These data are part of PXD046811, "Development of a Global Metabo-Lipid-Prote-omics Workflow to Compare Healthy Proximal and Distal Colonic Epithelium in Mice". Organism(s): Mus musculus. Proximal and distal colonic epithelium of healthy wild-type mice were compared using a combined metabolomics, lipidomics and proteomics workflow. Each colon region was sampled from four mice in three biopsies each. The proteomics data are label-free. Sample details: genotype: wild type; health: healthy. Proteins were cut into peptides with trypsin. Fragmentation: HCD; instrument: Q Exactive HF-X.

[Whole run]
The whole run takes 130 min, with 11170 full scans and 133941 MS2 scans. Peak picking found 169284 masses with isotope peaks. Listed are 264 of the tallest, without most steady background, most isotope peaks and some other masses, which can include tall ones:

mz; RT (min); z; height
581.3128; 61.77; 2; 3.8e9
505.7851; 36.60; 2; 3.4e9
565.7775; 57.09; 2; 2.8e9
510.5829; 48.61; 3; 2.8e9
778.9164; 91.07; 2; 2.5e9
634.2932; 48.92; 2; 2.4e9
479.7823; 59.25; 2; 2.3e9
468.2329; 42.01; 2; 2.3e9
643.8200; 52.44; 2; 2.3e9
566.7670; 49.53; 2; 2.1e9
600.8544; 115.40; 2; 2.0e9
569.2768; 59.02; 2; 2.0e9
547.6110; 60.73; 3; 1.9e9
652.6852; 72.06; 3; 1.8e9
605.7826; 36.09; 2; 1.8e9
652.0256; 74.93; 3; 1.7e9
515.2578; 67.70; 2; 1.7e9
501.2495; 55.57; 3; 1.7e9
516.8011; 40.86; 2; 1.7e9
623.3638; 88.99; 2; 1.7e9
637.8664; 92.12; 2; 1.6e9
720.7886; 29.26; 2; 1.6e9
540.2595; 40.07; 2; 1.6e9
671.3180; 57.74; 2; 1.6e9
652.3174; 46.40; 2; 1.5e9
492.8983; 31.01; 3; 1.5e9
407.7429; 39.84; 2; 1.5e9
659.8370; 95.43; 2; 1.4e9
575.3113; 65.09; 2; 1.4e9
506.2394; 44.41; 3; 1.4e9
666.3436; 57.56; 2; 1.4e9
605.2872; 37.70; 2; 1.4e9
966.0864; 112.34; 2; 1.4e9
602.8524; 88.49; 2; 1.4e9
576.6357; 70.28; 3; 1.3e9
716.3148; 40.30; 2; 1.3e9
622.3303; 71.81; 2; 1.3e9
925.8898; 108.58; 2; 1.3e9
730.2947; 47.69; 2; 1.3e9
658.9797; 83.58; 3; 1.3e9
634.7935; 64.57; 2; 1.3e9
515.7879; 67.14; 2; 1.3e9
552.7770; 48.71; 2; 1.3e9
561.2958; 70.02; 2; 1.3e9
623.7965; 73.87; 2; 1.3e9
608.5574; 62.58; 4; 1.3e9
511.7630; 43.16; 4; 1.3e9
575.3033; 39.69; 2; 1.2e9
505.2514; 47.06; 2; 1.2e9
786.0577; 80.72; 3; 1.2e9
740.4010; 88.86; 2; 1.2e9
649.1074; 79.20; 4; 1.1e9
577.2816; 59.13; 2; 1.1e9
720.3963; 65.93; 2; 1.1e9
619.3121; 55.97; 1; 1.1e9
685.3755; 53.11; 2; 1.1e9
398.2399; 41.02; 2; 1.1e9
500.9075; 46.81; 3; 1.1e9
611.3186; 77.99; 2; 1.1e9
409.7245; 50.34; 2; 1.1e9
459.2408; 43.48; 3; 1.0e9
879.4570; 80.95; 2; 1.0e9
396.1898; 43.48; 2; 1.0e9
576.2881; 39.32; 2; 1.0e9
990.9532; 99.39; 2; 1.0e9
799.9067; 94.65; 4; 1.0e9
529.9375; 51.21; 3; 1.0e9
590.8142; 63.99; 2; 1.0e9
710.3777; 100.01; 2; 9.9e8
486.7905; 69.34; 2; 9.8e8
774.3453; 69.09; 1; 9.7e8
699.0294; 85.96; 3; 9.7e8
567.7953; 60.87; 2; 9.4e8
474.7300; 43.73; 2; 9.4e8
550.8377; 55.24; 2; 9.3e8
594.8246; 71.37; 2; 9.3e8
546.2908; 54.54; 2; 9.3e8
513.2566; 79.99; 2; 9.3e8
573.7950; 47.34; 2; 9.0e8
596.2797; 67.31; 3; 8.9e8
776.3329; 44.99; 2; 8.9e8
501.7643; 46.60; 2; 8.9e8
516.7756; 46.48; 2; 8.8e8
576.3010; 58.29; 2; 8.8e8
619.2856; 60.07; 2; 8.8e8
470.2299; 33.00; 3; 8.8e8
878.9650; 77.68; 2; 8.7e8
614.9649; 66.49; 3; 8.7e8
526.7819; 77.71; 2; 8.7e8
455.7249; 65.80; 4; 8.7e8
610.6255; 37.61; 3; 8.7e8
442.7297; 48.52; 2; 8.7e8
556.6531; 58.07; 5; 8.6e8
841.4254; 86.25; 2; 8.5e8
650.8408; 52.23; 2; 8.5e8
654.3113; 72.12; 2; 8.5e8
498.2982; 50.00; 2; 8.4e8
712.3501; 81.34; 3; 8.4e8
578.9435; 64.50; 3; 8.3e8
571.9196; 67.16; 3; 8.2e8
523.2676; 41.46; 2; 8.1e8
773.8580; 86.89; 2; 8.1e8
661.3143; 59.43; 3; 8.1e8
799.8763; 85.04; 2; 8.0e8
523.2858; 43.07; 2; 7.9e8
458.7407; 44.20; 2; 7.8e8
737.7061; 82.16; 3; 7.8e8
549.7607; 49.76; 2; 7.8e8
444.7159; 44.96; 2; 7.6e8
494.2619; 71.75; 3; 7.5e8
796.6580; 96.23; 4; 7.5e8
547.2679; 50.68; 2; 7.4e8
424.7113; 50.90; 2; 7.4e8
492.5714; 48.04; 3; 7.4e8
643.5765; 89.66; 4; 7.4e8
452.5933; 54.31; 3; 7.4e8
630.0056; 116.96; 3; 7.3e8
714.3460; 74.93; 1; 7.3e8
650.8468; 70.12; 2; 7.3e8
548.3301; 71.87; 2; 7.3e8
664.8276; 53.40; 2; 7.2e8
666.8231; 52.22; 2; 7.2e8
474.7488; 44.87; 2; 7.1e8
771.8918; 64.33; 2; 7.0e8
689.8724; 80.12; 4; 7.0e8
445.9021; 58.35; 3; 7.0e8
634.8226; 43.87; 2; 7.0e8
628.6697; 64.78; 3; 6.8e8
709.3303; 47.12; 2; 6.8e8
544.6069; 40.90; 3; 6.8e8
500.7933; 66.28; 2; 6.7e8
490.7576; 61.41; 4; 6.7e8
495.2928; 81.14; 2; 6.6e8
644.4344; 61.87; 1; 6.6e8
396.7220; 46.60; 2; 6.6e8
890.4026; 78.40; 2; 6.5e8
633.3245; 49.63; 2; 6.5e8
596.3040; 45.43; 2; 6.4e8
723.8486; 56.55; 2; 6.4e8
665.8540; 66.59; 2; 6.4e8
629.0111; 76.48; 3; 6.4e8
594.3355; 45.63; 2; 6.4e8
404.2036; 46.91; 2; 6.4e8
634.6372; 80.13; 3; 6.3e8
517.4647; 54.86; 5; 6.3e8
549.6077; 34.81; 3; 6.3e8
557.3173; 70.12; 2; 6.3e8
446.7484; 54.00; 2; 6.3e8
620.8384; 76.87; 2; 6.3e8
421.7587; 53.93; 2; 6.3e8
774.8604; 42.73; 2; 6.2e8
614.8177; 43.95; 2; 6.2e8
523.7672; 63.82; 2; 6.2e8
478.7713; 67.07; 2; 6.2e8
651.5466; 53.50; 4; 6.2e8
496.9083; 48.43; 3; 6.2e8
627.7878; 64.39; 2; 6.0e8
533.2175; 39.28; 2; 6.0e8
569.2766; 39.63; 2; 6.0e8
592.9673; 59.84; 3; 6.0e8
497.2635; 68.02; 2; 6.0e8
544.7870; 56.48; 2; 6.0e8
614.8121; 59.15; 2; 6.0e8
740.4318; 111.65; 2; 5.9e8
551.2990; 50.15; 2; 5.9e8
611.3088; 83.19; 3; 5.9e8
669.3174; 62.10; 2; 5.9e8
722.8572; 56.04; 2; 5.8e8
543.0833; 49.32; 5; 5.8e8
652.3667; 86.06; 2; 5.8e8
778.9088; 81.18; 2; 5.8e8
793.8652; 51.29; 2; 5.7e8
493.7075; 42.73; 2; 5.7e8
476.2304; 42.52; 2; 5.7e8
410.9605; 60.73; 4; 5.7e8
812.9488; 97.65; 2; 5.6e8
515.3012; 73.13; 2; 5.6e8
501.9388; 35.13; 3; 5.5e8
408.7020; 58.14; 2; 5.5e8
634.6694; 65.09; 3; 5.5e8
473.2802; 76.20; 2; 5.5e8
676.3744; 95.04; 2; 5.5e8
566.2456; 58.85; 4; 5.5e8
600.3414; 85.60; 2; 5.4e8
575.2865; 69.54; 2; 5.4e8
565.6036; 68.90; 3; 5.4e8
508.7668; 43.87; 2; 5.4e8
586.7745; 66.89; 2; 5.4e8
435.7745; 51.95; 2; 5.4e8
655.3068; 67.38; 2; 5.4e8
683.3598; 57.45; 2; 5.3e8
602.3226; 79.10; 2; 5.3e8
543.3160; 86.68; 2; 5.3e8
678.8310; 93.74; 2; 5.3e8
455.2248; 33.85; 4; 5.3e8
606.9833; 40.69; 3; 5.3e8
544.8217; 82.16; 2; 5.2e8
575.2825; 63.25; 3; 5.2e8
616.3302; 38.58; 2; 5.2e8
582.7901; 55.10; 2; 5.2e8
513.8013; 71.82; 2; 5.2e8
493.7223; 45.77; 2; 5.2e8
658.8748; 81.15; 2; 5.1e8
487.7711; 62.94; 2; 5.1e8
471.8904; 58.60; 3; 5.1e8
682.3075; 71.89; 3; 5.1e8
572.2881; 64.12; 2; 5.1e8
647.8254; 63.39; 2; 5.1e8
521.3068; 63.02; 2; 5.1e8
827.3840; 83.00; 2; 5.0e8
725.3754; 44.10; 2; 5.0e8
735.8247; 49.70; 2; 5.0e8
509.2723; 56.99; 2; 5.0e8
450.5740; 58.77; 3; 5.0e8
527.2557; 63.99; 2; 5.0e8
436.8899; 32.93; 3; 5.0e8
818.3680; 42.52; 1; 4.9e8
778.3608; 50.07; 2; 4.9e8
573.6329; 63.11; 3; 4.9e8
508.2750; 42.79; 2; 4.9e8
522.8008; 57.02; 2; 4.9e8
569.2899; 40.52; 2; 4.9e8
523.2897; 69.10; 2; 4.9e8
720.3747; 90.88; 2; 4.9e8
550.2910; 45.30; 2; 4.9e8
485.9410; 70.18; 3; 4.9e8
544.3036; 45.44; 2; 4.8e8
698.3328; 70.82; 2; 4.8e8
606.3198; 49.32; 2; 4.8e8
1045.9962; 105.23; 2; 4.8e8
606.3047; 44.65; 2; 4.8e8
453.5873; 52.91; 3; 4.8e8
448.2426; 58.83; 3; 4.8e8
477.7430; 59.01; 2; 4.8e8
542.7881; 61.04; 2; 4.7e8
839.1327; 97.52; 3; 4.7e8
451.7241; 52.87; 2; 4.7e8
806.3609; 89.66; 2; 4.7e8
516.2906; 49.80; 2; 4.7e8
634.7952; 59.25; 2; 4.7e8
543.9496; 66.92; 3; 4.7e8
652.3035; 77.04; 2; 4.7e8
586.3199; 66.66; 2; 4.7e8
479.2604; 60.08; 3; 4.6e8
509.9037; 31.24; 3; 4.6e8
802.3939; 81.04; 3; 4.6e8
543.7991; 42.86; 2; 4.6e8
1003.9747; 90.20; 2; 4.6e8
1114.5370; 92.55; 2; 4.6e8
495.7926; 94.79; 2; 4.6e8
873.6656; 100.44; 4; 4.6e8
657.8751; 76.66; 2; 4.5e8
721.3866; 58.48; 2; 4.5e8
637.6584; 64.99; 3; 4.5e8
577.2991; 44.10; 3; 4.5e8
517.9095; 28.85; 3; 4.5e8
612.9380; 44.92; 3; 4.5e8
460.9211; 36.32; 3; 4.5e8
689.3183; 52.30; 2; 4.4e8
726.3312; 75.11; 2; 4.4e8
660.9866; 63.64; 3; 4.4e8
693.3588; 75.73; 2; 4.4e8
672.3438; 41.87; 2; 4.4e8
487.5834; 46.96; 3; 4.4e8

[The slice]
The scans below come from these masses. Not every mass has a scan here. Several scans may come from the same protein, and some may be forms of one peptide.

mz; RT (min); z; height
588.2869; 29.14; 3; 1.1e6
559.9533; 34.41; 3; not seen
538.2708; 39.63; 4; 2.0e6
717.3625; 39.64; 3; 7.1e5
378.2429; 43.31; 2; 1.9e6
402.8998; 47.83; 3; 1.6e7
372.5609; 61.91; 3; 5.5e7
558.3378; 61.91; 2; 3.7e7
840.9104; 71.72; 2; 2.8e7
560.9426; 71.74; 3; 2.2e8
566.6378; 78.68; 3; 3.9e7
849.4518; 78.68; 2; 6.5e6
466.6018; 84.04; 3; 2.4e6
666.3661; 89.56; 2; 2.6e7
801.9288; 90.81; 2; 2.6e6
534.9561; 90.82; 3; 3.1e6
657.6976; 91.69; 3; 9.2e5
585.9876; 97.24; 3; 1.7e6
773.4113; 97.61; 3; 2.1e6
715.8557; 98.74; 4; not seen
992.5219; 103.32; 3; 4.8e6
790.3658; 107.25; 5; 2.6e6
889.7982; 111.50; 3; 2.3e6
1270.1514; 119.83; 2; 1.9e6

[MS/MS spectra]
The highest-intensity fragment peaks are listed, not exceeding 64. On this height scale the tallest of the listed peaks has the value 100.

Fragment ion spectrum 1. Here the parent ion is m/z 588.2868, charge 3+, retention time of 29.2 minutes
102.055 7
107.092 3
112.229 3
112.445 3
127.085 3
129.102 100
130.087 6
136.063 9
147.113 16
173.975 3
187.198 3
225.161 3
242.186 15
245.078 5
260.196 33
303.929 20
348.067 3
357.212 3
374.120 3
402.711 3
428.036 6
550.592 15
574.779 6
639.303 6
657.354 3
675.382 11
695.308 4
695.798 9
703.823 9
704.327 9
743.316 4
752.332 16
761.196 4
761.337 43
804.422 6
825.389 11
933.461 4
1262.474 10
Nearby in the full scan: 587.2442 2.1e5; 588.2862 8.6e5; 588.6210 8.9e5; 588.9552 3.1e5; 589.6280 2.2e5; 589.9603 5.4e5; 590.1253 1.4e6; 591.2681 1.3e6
Candidates:
1. LKDEETNEESGRDLK - confident, 99%
Fragment ions: E immonium 102.055 | y(1)-H2O 129.102 | y(1)-NH3 130.087 | y(1) 147.113 | b(2)-NH3 225.161 | b(2) 242.186 | int. DE 245.078 | y(2) 260.196 | b(3) 357.212 | int. DEE 374.120 | y(7)^2 402.711 | y(14)^3 550.592 | y(10)^2 574.779 | y(11)^2 639.303 | y(6) 675.382 | y(12)-NH3^2 695.308 | y(12)^2 703.823 | y(12)^2 isotope 704.327 | b(13)^2 752.332 | y(13)^2 761.337 | y(7) 804.422 | y(14)^2 825.389 | y(8) 933.461

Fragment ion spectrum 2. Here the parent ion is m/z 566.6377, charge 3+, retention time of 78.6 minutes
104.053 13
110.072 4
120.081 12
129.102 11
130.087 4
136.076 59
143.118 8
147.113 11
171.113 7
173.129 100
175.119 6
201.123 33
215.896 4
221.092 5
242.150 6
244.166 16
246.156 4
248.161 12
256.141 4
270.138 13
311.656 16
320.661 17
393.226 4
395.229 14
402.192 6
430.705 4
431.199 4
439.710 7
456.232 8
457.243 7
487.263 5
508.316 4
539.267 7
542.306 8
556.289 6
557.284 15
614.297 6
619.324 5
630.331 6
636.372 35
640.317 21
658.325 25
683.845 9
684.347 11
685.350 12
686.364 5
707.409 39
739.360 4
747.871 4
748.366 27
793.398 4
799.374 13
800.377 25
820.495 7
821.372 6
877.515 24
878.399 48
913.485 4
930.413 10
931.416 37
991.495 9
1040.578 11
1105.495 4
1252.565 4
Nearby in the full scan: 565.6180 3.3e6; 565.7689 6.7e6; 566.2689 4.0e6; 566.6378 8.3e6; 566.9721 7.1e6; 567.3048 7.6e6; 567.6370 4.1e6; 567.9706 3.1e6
Candidates:
1. RANNTTYGLAAGLFTK - confident, 99%
Fragment ions: F immonium 120.081 | y(1)-H2O 129.102 | y(1)-NH3 130.087 | Y immonium 136.076 | int. GL-CO 143.118 | y(1) 147.113 | int. GL 171.113 | int. YG 221.092 | int. GLA 242.150 | y(2) 248.161 | b(5)-H2O^2 270.138 | b(6)-H2O^2 320.661 | y(3) 395.229 | b(7)-H2O^2 402.192 | b(8)-H2O^2 430.705 | b(8)-NH3^2 431.199 | b(8)^2 439.710 | b(4) 456.232 | y(4) 508.316 | b(5)-H2O 539.267 | b(5) 557.284 | a(6) 630.331 | y(6) 636.372 | b(6)-H2O 640.317 | b(6) 658.325 | y(7) 707.409 | y(8) 820.495 | y(9) 877.515 | b(9) 991.495 | y(10) 1040.578
Looks chimeric with: SLMDQYFAR [z=2] - y(1) 175.119 | b(2) 201.123 | y(2) 246.156 | y(3) 393.226 | y(4) 556.289 | y(5) 684.347 | y(6) 799.374 | y(7) 930.413

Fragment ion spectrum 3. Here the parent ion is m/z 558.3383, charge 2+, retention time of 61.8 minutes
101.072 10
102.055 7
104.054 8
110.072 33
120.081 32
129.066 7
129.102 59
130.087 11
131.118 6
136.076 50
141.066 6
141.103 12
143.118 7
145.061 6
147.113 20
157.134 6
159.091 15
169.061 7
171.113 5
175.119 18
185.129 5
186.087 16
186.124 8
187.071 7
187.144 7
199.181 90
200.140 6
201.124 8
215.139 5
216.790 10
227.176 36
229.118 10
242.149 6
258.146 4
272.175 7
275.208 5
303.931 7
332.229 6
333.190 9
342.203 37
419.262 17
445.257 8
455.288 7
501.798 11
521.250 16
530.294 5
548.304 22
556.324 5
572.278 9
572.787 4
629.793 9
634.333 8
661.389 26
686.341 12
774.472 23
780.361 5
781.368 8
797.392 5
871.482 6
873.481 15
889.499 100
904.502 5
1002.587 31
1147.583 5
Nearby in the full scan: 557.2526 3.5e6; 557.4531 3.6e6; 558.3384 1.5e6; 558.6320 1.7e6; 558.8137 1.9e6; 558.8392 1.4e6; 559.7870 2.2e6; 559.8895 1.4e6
Candidates:
1. ILDLIESGKK - confident, 99%
Fragment ions: E immonium 102.055 | y(1)-H2O 129.102 | y(1)-NH3 130.087 | int. SG 145.061 | y(1) 147.113 | int. GK 186.124 | a(2) 199.181 | int. LD-CO 201.124 | b(2) 227.176 | int. LD 229.118 | y(2) 275.208 | y(3) 332.229 | b(3) 342.203 | y(4) 419.262 | y(8)^2 445.257 | b(4) 455.288 | y(9)^2 501.798 | y(5)-H2O 530.294 | y(5) 548.304 | y(6) 661.389 | y(7) 774.472 | y(8)-H2O 871.482 | y(8) 889.499 | y(9) 1002.587

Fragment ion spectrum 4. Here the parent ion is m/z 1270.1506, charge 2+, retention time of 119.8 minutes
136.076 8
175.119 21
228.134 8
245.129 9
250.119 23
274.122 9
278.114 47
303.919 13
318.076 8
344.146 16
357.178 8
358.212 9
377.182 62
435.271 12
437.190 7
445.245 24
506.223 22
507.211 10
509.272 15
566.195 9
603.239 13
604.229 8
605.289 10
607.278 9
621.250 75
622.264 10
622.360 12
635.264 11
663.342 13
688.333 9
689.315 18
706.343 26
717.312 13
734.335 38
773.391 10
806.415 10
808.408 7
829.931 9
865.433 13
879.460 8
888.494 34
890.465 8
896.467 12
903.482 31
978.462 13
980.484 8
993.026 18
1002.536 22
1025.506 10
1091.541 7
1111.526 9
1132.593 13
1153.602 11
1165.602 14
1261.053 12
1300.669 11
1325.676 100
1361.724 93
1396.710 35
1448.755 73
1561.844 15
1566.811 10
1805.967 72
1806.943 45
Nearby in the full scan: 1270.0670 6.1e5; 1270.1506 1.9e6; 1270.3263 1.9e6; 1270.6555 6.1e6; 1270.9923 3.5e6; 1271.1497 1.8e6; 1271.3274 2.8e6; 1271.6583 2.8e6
Candidates:
1. NYVEDIPFLSPVYNPQEVFIR - confident, 99%
Fragment ions: Y immonium 136.076 | y(1) 175.119 | int. PF 245.129 | a(2) 250.119 | b(2) 278.114 | int. VED 344.146 | int. QEV 357.178 | int. IPF 358.212 | b(3) 377.182 | y(3) 435.271 | int. PFLS 445.245 | b(4) 506.223 | int. YVED 507.211 | b(5)-H2O 603.239 | b(5)-NH3 604.229 | b(5) 621.250 | a(6) 706.343 | b(6)-NH3 717.312 | b(6) 734.335 | y(7) 888.494 | y(15)^2 903.482 | b(8) 978.462 | y(8) 1002.536 | b(9) 1091.541 | y(9) 1165.602 | y(11) 1361.724 | y(12) 1448.755 | y(13) 1561.844 | y(15) 1805.967

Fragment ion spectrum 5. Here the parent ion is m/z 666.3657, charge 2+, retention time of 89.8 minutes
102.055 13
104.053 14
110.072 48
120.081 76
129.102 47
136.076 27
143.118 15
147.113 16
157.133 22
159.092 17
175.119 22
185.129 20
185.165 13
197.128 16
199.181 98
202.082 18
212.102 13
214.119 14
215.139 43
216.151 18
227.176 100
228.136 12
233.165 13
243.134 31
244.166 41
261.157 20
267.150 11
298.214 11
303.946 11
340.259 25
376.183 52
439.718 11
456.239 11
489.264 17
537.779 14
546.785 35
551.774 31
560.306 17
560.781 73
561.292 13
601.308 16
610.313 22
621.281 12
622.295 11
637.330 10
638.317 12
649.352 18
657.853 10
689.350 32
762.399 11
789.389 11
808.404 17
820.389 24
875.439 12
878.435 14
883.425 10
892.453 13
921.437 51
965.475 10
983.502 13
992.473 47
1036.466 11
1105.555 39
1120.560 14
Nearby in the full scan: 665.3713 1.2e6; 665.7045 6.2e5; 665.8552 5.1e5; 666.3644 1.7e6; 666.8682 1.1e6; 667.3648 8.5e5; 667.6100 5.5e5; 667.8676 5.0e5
Candidates:
1. LLLATMEALN(+0.98)GGK - confident, 99%
Fragment ions: E immonium 102.055 | M immonium 104.053 | y(1)-H2O 129.102 | y(1) 147.113 | a(2) 199.181 | b(2) 227.176 | y(3) 261.157 | int. LLA 298.214 | b(3) 340.259 | y(4) 376.183 | y(5) 489.264 | y(6) 560.306 | y(12)-NH3^2 601.308 | precursor-NH3^2 657.853 | y(7) 689.350 | y(8) 820.389 | y(9) 921.437 | y(10) 992.473 | y(11) 1105.555

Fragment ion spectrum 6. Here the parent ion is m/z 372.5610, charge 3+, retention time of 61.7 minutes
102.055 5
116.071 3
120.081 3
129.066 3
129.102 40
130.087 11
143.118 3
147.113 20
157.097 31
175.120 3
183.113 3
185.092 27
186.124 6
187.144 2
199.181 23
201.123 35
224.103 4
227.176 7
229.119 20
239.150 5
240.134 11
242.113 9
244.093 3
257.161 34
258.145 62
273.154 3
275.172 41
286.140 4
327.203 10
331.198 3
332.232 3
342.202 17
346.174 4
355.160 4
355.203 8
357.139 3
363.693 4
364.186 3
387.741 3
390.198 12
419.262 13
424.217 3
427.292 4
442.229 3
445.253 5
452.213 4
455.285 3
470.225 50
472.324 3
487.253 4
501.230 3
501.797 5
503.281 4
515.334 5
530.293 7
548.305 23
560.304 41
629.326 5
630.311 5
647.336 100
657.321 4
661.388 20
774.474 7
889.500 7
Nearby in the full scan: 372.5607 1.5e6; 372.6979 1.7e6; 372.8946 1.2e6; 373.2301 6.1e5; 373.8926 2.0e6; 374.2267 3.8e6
Same neutral mass as scan 3, at another charge and at about the same time. The peaks in common include that scan's y(3), y(4), y(5), y(6), y(7), y(8), y(8)^2 and y(9)^2.
Candidates:
1. ILDLIESGKK - confident, 99%
Fragment ions: E immonium 102.055 | y(1)-H2O 129.102 | y(1)-NH3 130.087 | y(1) 147.113 | a(2) 199.181 | b(2) 227.176 | int. SGK 273.154 | y(6)^2 331.198 | y(3) 332.232 | b(3) 342.202 | y(7)^2 387.741 | y(4) 419.262 | a(4) 427.292 | y(8)^2 445.253 | b(4) 455.285 | y(9)^2 501.797 | y(5)-H2O 530.293 | y(5) 548.305 | y(6) 661.388 | y(7) 774.474 | y(8) 889.500

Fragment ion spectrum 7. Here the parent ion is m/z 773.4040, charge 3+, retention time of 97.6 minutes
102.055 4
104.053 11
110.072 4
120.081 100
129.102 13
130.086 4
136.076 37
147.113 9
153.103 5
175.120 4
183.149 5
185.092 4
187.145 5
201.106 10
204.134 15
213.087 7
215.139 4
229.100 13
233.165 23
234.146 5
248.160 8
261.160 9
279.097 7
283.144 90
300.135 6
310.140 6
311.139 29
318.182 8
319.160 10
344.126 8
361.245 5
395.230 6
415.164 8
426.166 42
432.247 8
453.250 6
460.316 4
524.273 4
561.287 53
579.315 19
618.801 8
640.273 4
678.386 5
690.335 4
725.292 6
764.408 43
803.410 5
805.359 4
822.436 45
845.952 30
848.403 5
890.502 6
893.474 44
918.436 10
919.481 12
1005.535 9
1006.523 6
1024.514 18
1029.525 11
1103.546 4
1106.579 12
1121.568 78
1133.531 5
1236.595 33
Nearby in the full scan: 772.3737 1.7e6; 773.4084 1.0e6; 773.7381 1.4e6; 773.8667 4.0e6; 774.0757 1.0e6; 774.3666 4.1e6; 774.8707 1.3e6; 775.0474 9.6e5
Candidates:
1. FIGYFPTSGGC(+57.02)TRPGIIFISK - probable, 90%
Fragment ions: F immonium 120.081 | y(1)-H2O 129.102 | y(1)-NH3 130.086 | Y immonium 136.076 | y(1) 147.113 | a(2) 233.165 | y(2) 234.146 | b(2) 261.160 | b(3) 318.182 | y(16)^2 845.952 | y(17)^2 919.481 | y(19)^2 1029.525
Looks chimeric with: FYDPMAGSVFLDGK [z=2] - y(2) 204.134 | b(2) 311.139 | y(3) 319.160 | b(3) 426.166 | y(4) 432.247 | y(5) 579.315 | y(6) 678.386 | b(6) 725.292 | y(8) 822.436 | y(9) 893.474 | y(10) 1024.514 | y(11) 1121.568 | y(12) 1236.595

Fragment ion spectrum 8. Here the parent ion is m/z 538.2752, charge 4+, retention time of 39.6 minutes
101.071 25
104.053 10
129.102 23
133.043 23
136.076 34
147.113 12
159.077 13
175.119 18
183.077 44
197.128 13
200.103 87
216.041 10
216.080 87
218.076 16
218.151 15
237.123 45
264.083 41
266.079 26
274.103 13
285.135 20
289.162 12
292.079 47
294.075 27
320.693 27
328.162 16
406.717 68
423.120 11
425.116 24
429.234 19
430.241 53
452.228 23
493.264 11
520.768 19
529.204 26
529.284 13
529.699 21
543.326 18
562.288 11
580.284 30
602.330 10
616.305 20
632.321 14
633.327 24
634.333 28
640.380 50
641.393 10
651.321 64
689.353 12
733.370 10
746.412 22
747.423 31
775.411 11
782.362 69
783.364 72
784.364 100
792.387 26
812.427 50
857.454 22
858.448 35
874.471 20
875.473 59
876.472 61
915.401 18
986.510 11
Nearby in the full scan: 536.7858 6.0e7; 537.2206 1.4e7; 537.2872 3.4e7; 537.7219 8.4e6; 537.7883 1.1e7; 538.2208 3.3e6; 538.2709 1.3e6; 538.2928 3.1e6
Candidates:
1. TGYETSKKDPSQTSPLGTPR - probable, 90%
Fragment ions: Q immonium 101.071 | Y immonium 136.076 | b(2) 159.077 | y(1) 175.119 | y(6)^2 320.693 | y(4) 430.241 | y(5) 543.326 | y(11)-NH3^2 562.288 | y(6) 640.380

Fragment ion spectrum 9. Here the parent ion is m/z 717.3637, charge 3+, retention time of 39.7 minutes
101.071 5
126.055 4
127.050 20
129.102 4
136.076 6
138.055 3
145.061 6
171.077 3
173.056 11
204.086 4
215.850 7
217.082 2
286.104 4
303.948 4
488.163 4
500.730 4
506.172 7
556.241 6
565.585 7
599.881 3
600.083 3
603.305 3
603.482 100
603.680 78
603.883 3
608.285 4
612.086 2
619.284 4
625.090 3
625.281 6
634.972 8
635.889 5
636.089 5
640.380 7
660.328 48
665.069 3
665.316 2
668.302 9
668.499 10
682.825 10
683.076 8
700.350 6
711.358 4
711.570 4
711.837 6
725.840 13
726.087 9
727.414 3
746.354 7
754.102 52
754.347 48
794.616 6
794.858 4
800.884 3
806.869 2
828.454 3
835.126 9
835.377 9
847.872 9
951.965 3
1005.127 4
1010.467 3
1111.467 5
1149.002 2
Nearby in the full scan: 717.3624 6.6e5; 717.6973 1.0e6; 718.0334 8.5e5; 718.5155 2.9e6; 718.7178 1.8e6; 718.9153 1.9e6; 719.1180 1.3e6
Candidates:
1. TGYETSKKDPSQTSPLGTPR - possible, 60%
2. other - possible, 40%
Fragment ions: Q immonium 101.071 | Y immonium 136.076 | y(6) 640.380 | precursor-H2O^3 711.358 | y(7) 727.414 | y(8) 828.454 | b(9) 1010.467

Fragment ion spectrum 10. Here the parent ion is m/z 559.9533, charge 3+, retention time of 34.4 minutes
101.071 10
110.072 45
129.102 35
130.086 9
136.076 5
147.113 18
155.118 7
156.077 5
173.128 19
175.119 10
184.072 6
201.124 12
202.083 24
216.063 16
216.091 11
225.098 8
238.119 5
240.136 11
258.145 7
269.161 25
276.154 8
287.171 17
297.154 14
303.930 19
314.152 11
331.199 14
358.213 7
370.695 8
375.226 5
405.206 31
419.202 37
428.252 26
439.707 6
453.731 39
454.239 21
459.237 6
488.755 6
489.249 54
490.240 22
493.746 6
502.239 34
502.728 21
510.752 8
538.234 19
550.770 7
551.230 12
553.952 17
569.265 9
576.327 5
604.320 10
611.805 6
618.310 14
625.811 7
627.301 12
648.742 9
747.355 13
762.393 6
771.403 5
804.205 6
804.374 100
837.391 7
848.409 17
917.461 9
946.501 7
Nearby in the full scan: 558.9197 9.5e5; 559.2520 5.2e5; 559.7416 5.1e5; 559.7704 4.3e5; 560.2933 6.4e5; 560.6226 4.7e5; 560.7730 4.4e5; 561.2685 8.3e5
Candidates:
1. HSLEKPDSENIPPSK - probable, 90%
Fragment ions: H immonium 110.072 | y(1)-H2O 129.102 | y(1)-NH3 130.086 | y(1) 147.113 | b(2) 225.098 | y(3) 331.199 | y(4) 428.252 | y(9)^2 493.746 | precursor-H2O^3 553.952 | b(10)^2 569.265 | b(11)^2 625.811 | y(14)-NH3^2 762.393

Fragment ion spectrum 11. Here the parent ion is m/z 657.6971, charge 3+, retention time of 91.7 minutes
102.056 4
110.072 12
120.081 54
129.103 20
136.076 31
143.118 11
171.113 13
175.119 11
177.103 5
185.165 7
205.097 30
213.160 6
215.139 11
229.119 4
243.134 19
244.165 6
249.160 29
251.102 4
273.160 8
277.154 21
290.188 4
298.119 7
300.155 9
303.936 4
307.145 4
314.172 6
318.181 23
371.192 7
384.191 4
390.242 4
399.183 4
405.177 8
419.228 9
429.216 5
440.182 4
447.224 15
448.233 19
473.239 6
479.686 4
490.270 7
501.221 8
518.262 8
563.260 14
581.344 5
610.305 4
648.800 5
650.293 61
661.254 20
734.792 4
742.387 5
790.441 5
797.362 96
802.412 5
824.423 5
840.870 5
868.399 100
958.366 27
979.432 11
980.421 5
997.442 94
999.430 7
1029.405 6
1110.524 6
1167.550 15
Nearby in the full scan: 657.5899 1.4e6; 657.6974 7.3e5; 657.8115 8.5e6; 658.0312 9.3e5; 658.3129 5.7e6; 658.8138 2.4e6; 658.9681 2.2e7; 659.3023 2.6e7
Candidates:
1. SKMQDIVLGTGFLSIHPK - possible, 60%
2. other - possible, 40%
Fragment ions: H immonium 110.072 | F immonium 120.081 | y(1)-H2O 129.103 | b(4)-H2O^2 229.119 | y(2) 244.165 | y(5) 581.344 | b(7) 802.412
Looks chimeric with: FGIEAFSDC(+57.02)LR [z=2] - y(1) 175.119 | b(2) 205.097 | b(3) 318.181 | b(4) 447.224 | y(3) 448.233 | b(5) 518.262 | y(4) 563.260 | y(5) 650.293 | y(6) 797.362 | y(7) 868.399 | y(8) 997.442 | y(9) 1110.524 | y(10) 1167.550

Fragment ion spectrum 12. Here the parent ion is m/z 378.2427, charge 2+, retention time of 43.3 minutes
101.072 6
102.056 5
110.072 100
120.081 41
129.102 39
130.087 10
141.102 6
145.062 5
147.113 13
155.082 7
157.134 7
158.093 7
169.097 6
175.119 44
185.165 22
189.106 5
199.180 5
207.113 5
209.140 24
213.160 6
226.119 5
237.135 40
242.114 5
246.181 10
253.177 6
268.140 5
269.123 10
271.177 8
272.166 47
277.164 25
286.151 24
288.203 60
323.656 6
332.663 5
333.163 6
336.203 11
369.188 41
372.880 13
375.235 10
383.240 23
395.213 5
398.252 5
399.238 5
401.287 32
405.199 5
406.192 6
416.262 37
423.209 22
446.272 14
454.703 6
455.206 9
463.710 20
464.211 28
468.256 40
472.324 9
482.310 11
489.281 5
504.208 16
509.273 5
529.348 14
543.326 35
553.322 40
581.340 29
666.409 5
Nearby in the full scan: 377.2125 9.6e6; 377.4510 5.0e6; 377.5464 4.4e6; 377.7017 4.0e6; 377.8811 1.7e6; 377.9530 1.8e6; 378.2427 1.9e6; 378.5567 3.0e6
Candidates:
1. LVPAVTR - likely, 80%
2. other - unlikely, 20%
Fragment ions: y(1)-NH3 158.093 | y(1) 175.119 | a(2) 185.165 | b(2) 213.160 | y(5)^2 272.166 | y(3) 375.235 | y(4) 446.272 | y(5) 543.326
Looks chimeric with: RPDVLHQLR [z=3] - y(2) 288.203 | b(3) 369.188 | y(3) 416.262 | b(4) 468.256 | y(4) 553.322 | b(5) 581.340 | y(5) 666.409

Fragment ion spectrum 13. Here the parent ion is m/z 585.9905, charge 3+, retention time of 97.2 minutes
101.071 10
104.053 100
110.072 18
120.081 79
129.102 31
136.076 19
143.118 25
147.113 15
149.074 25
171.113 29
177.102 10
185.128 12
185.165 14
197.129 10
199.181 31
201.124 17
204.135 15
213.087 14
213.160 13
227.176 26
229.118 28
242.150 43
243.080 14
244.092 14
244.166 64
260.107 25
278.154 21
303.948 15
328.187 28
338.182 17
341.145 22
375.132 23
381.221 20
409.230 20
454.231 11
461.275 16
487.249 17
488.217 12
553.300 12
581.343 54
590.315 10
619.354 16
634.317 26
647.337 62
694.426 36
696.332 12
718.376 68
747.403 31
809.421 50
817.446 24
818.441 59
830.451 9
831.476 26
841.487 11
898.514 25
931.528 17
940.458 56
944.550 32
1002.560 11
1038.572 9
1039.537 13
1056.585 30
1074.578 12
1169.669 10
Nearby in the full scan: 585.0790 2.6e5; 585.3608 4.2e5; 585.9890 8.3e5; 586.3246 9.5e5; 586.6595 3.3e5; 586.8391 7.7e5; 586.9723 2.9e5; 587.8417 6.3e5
Candidates:
1. MQDIVLGTGFLSIHPK - confident, 99%
Fragment ions: Q immonium 101.071 | M immonium 104.053 | H immonium 110.072 | F immonium 120.081 | y(1)-H2O 129.102 | y(1) 147.113 | b(2)-NH3 243.080 | y(2) 244.166 | b(2) 260.107 | int. DIV 328.187 | int. SIH 338.182 | b(3) 375.132 | y(3) 381.221 | int. FLSI 461.275 | b(4) 488.217 | y(5) 581.343 | y(6) 694.426 | y(7) 841.487 | y(8) 898.514 | y(10)-H2O 1038.572 | y(10) 1056.585 | y(11) 1169.669
Looks chimeric with: GLALALFGGEPK [z=2] - b(2) 171.113 | b(3) 242.150 | y(5) 487.249 | y(6) 634.317 | y(7) 747.403 | y(8) 818.441 | y(9) 931.528 | y(10) 1002.560

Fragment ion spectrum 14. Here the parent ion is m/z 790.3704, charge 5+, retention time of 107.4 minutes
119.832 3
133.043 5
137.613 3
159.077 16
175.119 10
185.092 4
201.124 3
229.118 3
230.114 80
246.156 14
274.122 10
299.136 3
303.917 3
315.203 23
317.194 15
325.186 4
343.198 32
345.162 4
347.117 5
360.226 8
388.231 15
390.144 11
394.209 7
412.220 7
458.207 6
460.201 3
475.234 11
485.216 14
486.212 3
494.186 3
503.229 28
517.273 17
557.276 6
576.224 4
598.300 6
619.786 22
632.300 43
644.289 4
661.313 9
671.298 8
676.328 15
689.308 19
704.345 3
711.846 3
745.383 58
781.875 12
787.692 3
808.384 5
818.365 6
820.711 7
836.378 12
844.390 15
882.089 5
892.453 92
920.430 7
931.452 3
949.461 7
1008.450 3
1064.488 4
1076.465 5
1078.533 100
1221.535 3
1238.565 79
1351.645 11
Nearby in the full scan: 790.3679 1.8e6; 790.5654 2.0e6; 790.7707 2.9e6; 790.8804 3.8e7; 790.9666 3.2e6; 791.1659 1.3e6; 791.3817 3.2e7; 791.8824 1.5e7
Candidates:
1. SPC(+57.02)IVFADADLDIAVEFAHHGVFYHQGQC(+57.02)C(+57.02)VAASR - probable, 90%
Fragment ions: C(cam) immonium 133.043 | y(1) 175.119 | b(2) 185.092 | b(4) 458.207 | b(5) 557.276 | b(6) 704.345 | y(20)^3 787.692 | y(21)^3 820.711 | y(22)^3 844.390 | y(23)^3 882.089 | y(24)^3 920.430 | y(9) 1008.450 | b(10) 1076.465
Looks chimeric with: TGALC(+57.02)WFLDEAAAR [z=2] - b(2) 159.077 | b(3) 230.114 | y(2) 246.156 | y(3) 317.194 | b(4) 343.198 | y(4) 388.231 | b(5) 503.229 | y(5) 517.273 | y(6) 632.300 | b(6) 689.308 | y(7) 745.383 | b(7) 836.378 | y(8) 892.453 | b(8) 949.461 | b(9) 1064.488 | y(9) 1078.533 | y(10) 1238.565 | y(11) 1351.645

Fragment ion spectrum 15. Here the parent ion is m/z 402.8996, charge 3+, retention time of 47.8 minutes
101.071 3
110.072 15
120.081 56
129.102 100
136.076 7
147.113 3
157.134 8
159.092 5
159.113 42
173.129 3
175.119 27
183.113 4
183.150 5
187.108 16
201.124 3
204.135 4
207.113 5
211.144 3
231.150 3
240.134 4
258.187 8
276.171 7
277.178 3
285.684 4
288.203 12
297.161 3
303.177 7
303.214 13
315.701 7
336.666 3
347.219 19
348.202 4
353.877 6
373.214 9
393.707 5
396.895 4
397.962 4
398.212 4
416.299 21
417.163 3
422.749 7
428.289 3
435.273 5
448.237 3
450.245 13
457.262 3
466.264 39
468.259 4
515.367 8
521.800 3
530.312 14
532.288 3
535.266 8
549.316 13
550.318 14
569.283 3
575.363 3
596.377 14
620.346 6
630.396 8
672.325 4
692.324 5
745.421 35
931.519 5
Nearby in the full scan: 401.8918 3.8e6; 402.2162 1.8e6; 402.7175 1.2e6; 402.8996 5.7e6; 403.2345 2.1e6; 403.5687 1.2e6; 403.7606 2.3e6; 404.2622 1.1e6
Candidates:
1. FKSVDDVIKR - confident, 99%
Fragment ions: F immonium 120.081 | int. SV-CO 159.113 | y(1) 175.119 | int. SV 187.108 | y(4)^2 258.187 | b(2) 276.171 | y(2) 303.214 | y(5)^2 315.701 | y(9)^3 353.877 | y(6)^2 373.214 | precursor-H2O^3 396.895 | y(3) 416.299 | int. SVDD 417.163 | y(7)^2 422.749 | y(8)-H2O^2 457.262 | y(8)^2 466.264 | y(4) 515.367 | y(9)-NH3^2 521.800 | y(9)^2 530.312 | y(5) 630.396 | b(6) 692.324 | y(6) 745.421 | y(8) 931.519

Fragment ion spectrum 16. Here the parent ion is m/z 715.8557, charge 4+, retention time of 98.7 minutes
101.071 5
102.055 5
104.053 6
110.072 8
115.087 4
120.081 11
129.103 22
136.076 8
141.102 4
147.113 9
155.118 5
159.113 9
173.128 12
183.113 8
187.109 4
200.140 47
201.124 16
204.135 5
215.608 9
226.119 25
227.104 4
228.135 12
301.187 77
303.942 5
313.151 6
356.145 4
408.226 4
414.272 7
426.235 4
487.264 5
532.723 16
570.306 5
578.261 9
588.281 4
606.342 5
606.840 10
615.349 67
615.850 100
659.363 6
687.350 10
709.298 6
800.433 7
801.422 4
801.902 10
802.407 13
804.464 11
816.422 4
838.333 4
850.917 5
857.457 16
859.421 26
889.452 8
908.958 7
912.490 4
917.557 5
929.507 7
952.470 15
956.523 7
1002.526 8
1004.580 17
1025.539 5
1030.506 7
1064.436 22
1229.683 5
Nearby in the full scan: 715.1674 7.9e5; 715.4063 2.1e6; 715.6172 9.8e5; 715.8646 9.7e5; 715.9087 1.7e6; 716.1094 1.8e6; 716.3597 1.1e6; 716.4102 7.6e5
Candidates:
1. NITVLFLHC(+57.02)NKLETLPEEMGDMQK - probable, 90%
Fragment ions: Q immonium 101.071 | E immonium 102.055 | M immonium 104.053 | H immonium 110.072 | F immonium 120.081 | y(1)-H2O 129.103 | y(1) 147.113 | a(2) 200.140 | b(2) 228.135 | a(3) 301.187 | int. PEE 356.145 | y(9)^2 532.723 | y(5) 578.261 | y(15)^3 588.281 | y(6) 709.298 | y(7) 838.333 | y(9) 1064.436
Looks chimeric with: LSPQSIYNLLPGK [z=2] - b(2) 201.124 | y(2) 204.135 | y(4) 414.272 | b(4) 426.235 | y(7) 804.464 | y(9) 1004.580 | y(11) 1229.683

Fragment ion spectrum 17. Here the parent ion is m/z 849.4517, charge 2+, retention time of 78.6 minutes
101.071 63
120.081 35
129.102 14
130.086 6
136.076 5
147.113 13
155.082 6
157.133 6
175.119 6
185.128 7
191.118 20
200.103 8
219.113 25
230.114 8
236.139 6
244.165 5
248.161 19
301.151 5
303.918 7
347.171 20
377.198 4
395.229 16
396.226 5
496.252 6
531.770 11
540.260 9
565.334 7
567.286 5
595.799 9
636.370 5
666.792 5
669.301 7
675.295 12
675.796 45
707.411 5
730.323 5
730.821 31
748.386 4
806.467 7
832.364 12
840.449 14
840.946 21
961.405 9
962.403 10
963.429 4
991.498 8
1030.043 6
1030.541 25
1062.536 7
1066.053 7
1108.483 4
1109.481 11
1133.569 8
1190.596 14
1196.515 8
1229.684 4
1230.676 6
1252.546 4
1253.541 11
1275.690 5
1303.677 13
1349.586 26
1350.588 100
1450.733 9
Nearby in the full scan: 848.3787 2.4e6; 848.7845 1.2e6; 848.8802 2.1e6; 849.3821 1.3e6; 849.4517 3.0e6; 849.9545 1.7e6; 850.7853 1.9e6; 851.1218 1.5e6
The same neutral mass as scan 2, in a different charge state and at about the same time. Shared peaks include that scan's b(9), y(1), y(2), y(3), y(6) and y(7).
Candidates:
1. RANNTTYGLAAGLFTK - probable, 90%
Fragment ions: F immonium 120.081 | y(1)-H2O 129.102 | y(1)-NH3 130.086 | Y immonium 136.076 | y(1) 147.113 | int. AAG 200.103 | y(2) 248.161 | y(3) 395.229 | b(9)^2 496.252 | b(10)^2 531.770 | y(5) 565.334 | b(11)^2 567.286 | b(12)^2 595.799 | y(6) 636.370 | y(7) 707.411 | precursor-H2O^2 840.449 | precursor-NH3^2 840.946 | b(9) 991.498 | b(10) 1062.536 | b(11) 1133.569 | b(12) 1190.596 | b(13) 1303.677 | b(14) 1450.733
Looks chimeric with: FAQPGSFEYEYAMR [z=2] - y(1) 175.119 | b(2) 219.113 | b(3) 347.171 | y(3) 377.198 | y(4) 540.260 | y(5) 669.301 | y(6) 832.364 | y(7) 961.405 | y(8) 1108.483 | y(11) 1349.586

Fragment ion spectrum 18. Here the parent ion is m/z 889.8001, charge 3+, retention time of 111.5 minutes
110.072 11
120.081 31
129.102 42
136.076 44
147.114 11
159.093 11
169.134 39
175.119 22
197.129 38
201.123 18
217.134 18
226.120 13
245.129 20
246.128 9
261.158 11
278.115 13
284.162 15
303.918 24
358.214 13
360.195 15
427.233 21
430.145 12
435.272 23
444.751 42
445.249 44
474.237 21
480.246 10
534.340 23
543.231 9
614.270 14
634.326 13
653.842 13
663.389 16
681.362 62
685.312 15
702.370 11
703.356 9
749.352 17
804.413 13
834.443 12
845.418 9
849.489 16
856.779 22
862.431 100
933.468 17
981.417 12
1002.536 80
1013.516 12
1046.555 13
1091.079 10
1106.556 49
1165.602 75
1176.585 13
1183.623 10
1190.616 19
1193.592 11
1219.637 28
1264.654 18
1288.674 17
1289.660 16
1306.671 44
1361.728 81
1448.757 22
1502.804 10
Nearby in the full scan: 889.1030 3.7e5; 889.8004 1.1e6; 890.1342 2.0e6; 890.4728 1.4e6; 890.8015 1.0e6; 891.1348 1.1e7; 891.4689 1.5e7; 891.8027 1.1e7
Relative to scan 4, the neutral mass is about 128.09 Da heavier. Recurring here: scan 4's y(1), y(3), y(8), y(9), y(11) and y(12). Shifted by that mass: scan 4's b(4) to 634.326 (b(5) here), b(5) to 749.352 (b(6) here), b(6) to 862.431 (b(7) here), b(8) to 1106.556 (b(9) here), b(9) to 1219.637 (b(10) here).
Candidates:
1. KNYVEDIPFLSPVYNPQEVFIR - confident, 99%
Fragment ions: F immonium 120.081 | Y immonium 136.076 | int. PV-CO 169.134 | y(1) 175.119 | int. PV 197.129 | int. LS 201.123 | int. PF-CO 217.134 | b(2)-NH3 226.120 | int. PF 245.129 | int. NY 278.115 | int. SPV 284.162 | int. IPF 358.214 | int. PVY 360.195 | y(3) 435.272 | y(7)^2 444.751 | int. PFLS 445.249 | int. PVYN 474.237 | b(8)^2 480.246 | y(4) 534.340 | b(5) 634.326 | b(11)^2 653.842 | y(5) 663.389 | y(11)^2 681.362 | b(12)^2 702.370 | b(6) 749.352 | a(7) 834.443 | b(7)-NH3 845.418 | b(7) 862.431 | y(8) 1002.536 | b(9) 1106.556 | y(9) 1165.602 | b(20)^2 1190.616 | b(10) 1219.637 | y(10) 1264.654 | b(11)-H2O 1288.674 | b(11)-NH3 1289.660 | b(11) 1306.671 | y(11) 1361.728 | y(12) 1448.757 | b(13) 1502.804

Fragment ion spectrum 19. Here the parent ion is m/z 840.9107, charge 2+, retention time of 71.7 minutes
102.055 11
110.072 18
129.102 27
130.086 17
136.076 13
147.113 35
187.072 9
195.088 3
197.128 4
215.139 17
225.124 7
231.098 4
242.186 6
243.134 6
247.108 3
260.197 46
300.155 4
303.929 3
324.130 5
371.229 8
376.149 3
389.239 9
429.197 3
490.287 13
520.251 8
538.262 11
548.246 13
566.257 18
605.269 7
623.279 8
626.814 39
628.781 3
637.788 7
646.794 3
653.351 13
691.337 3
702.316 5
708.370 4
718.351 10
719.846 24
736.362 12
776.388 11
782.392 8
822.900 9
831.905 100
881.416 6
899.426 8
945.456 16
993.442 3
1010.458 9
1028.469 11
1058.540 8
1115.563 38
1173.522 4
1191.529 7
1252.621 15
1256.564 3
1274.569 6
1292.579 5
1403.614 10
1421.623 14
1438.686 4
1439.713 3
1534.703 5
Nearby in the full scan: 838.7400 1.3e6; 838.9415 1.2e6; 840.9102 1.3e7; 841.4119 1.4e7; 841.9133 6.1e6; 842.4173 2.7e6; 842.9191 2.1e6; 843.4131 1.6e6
Candidates:
1. ELGEHGLYEYTELK - confident, 99%
Fragment ions: a(1) 102.055 | H immonium 110.072 | y(1)-H2O 129.102 | y(1)-NH3 130.086 | Y immonium 136.076 | y(1) 147.113 | int. GE 187.072 | int. HG 195.088 | a(2) 215.139 | b(2)-H2O 225.124 | int. TE 231.098 | y(2)-H2O 242.186 | b(2) 243.134 | y(2) 260.197 | b(3) 300.155 | int. GEH 324.130 | y(3)-H2O 371.229 | y(3) 389.239 | b(4) 429.197 | y(4) 490.287 | a(5) 538.262 | b(5)-H2O 548.246 | b(5) 566.257 | b(6)-H2O 605.269 | b(6) 623.279 | y(10)^2 626.814 | b(11)-H2O^2 637.788 | b(11)^2 646.794 | y(5) 653.351 | y(11)^2 691.337 | b(12)-H2O^2 702.316 | a(7) 708.370 | b(7)-H2O 718.351 | y(12)^2 719.846 | b(7) 736.362 | y(13)^2 776.388 | y(6) 782.392 | precursor-H2O^2 831.905 | b(8)-H2O 881.416 | b(8) 899.426 | y(7) 945.456 | b(9)-H2O 1010.458 | b(9) 1028.469 | y(8) 1058.540 | y(9) 1115.563 | b(10)-H2O 1173.522 | b(10) 1191.529 | y(10) 1252.621 | b(11)-H2O 1274.569 | b(11) 1292.579 | b(12)-H2O 1403.614 | b(12) 1421.623 | y(12) 1438.686 | b(13) 1534.703

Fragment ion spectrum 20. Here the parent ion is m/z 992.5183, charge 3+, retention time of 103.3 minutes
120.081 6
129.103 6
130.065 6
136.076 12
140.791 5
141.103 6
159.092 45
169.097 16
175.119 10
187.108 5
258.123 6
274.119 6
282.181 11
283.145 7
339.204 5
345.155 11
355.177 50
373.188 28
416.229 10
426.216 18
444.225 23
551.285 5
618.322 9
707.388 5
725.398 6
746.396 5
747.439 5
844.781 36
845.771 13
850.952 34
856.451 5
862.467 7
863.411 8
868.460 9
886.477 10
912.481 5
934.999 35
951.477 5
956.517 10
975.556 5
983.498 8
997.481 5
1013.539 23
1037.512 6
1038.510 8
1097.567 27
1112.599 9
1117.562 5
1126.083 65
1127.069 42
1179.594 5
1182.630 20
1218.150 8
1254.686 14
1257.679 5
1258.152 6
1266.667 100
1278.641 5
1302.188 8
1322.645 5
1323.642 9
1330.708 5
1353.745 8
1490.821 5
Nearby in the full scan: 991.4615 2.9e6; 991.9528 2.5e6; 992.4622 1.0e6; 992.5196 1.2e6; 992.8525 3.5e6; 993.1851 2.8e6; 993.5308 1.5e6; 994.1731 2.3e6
Candidates:
1. VSWAPALGPDSALGYHVQLGPLQGGSLER - confident, 99%
Fragment ions: Y immonium 136.076 | W immonium 159.092 | b(2)-H2O 169.097 | y(1) 175.119 | b(2) 187.108 | int. WA 258.123 | int. SW 274.119 | int. PAL 282.181 | int. PLQ 339.204 | int. SWA 345.155 | b(3)-H2O 355.177 | b(3) 373.188 | a(4) 416.229 | b(4)-H2O 426.216 | b(4) 444.225 | int. PALGPD 551.285 | y(6) 618.322 | b(7)-H2O 707.388 | b(7) 725.398 | y(26)^3 868.460 | y(9) 956.517 | y(10) 1013.539 | y(21)^2 1097.567 | y(22)-NH3^2 1117.562 | y(22)^2 1126.083 | y(23)^2 1182.630 | y(24)^2 1218.150 | y(12) 1254.686 | y(25)-NH3^2 1258.152 | y(25)^2 1266.667 | y(26)^2 1302.188 | y(13) 1353.745 | y(14) 1490.821

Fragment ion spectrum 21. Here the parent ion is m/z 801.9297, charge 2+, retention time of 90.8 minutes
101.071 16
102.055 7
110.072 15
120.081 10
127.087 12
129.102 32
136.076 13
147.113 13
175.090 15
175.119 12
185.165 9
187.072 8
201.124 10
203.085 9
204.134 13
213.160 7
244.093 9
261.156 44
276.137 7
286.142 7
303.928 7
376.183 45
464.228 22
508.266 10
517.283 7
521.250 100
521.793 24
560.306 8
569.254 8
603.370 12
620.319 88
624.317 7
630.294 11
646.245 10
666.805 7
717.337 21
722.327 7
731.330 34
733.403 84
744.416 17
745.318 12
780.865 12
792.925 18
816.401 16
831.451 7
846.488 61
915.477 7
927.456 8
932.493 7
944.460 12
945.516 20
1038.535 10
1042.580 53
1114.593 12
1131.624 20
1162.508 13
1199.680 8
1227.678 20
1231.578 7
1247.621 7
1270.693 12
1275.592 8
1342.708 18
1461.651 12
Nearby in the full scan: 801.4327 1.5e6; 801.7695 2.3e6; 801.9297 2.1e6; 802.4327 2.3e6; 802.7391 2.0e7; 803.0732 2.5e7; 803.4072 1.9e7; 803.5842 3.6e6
Relative to scan 5, this peptide measures about 271.13 Da heavier. Recurring here: that scan's y(1), y(3), y(4) and y(6).
Candidates:
1. DRLLLATMEALN(+0.98)GGK - confident, 98%
Fragment ions: E immonium 102.055 | y(1)-H2O 129.102 | y(1) 147.113 | y(2) 204.134 | y(3) 261.156 | y(4) 376.183 | y(6) 560.306 | y(14)^2 744.416 | precursor-H2O^2 792.925 | b(10) 1114.593 | a(11) 1199.680 | b(11) 1227.678 | b(12) 1342.708

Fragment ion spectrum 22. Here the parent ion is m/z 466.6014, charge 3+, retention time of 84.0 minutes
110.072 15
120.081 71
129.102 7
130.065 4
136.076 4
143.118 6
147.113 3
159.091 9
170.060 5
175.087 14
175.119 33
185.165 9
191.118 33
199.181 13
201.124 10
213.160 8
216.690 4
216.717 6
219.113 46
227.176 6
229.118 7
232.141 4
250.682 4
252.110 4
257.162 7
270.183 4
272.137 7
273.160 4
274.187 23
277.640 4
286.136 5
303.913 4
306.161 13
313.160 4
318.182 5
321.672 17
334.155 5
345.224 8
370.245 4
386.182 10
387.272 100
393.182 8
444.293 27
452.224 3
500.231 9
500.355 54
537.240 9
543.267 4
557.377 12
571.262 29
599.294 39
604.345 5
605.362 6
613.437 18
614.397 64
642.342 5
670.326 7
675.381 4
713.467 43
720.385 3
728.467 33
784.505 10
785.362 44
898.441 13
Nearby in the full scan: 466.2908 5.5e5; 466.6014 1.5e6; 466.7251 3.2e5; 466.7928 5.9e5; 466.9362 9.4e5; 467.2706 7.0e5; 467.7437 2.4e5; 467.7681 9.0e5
Candidates:
1. TFHNAVDLIIVR - confident, 99%
Fragment ions: H immonium 110.072 | F immonium 120.081 | y(1) 175.119 | int. IV-CO 185.165 | int. LI-CO 199.181 | int. DL-CO 201.124 | int. IV 213.160 | int. LI 227.176 | int. DL 229.118 | y(4)^2 250.682 | int. HN 252.110 | y(2)-NH3 257.162 | y(2) 274.187 | b(5)^2 286.136 | y(3)-NH3 370.245 | b(3) 386.182 | y(3) 387.272 | b(7)^2 393.182 | y(4) 500.355 | a(5) 543.267 | b(5) 571.262 | y(5) 613.437 | b(6) 670.326 | y(6) 728.467 | b(7) 785.362 | b(8) 898.441
Looks chimeric with: FAVGIVIGR [z=2] - b(2) 219.113 | y(2) 232.141 | b(3) 318.182 | y(3) 345.224 | y(4) 444.293 | y(5) 557.377 | y(6) 614.397 | y(7) 713.467 | y(8) 784.505

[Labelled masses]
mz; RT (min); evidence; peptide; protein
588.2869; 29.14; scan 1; LKDEETNEESGRDLK; Erbin
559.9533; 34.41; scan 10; HSLEKPDSENIPPSK; Plekha6
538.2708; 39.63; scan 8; TGYETSKKDPSQTSPLGTPR; Plekha6
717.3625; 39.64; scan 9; TGYETSKKDPSQTSPLGTPR (uncertain); Plekha6, if the peptide is right
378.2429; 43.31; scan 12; LVPAVTR (uncertain); Erbin, if the peptide is right
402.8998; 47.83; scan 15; FKSVDDVIKR; Aldh1a1
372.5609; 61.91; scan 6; ILDLIESGKK; Aldh1a1
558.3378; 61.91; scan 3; ILDLIESGKK; Aldh1a1
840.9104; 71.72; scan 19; ELGEHGLYEYTELK; Aldh1a1 (or a close relative)
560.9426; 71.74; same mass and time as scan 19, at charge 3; ELGEHGLYEYTELK; Aldh1a1 (or a close relative)
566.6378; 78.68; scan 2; RANNTTYGLAAGLFTK; Aldh1a1
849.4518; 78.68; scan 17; RANNTTYGLAAGLFTK; Aldh1a1
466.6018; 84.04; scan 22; TFHNAVDLIIVR; Erbin
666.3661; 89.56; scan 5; LLLATMEALN(+0.98)GGK; Aldh1a1
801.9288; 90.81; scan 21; DRLLLATMEALN(+0.98)GGK; Aldh1a1
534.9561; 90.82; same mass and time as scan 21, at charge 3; DRLLLATMEALN(+0.98)GGK; Aldh1a1
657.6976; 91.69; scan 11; SKMQDIVLGTGFLSIHPK (uncertain); Erbin, if the peptide is right
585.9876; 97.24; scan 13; MQDIVLGTGFLSIHPK; Erbin
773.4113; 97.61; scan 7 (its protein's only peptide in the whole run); FIGYFPTSGGC(+57.02)TRPGIIFISK; Ccl9 (rests on one peptide)
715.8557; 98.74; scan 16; NITVLFLHC(+57.02)NKLETLPEEMGDMQK; Erbin
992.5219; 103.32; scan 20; VSWAPALGPDSALGYHVQLGPLQGGSLER; Vwa1
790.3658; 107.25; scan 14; SPC(+57.02)IVFADADLDIAVEFAHHGVFYHQGQC(+57.02)C(+57.02)VAASR; Aldh1a1
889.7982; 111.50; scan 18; KNYVEDIPFLSPVYNPQEVFIR; Acp6
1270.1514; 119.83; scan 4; NYVEDIPFLSPVYNPQEVFIR; Acp6

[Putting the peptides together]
- Scans 1, 13, 16 and 22: 4 peptides of Erbin (Erbin, Q80TH2). These scans cover residues 346-369, 505-519, 783-798 and 1387-1398 of its 1402 residues. Scans 11 and 12 may belong here too.
- Scans 2, 3, 5, 6, 14, 15, 17, 19 and 21: 7 peptides of Aldehyde dehydrogenase 1A1 (Aldh1a1, P24549). These scans cover residues 99-113, 274-308, 354-363, 411-435 and 477-490 of its 501 residues. 1 of the peptides could also come from a close relative.
- Scans 4 and 18: 2 peptides of Lysophosphatidic acid phosphatase type 6 (Acp6, Q8BP40). These scans cover residues 134-155 of its 418 residues.
- Scans 8 and 10: 2 peptides of Pleckstrin homology domain-containing family A member 6 (Plekha6, Q7TQG1). These scans cover residues 174-188 and 851-870 of its 1173 residues. Scan 9 may belong here too.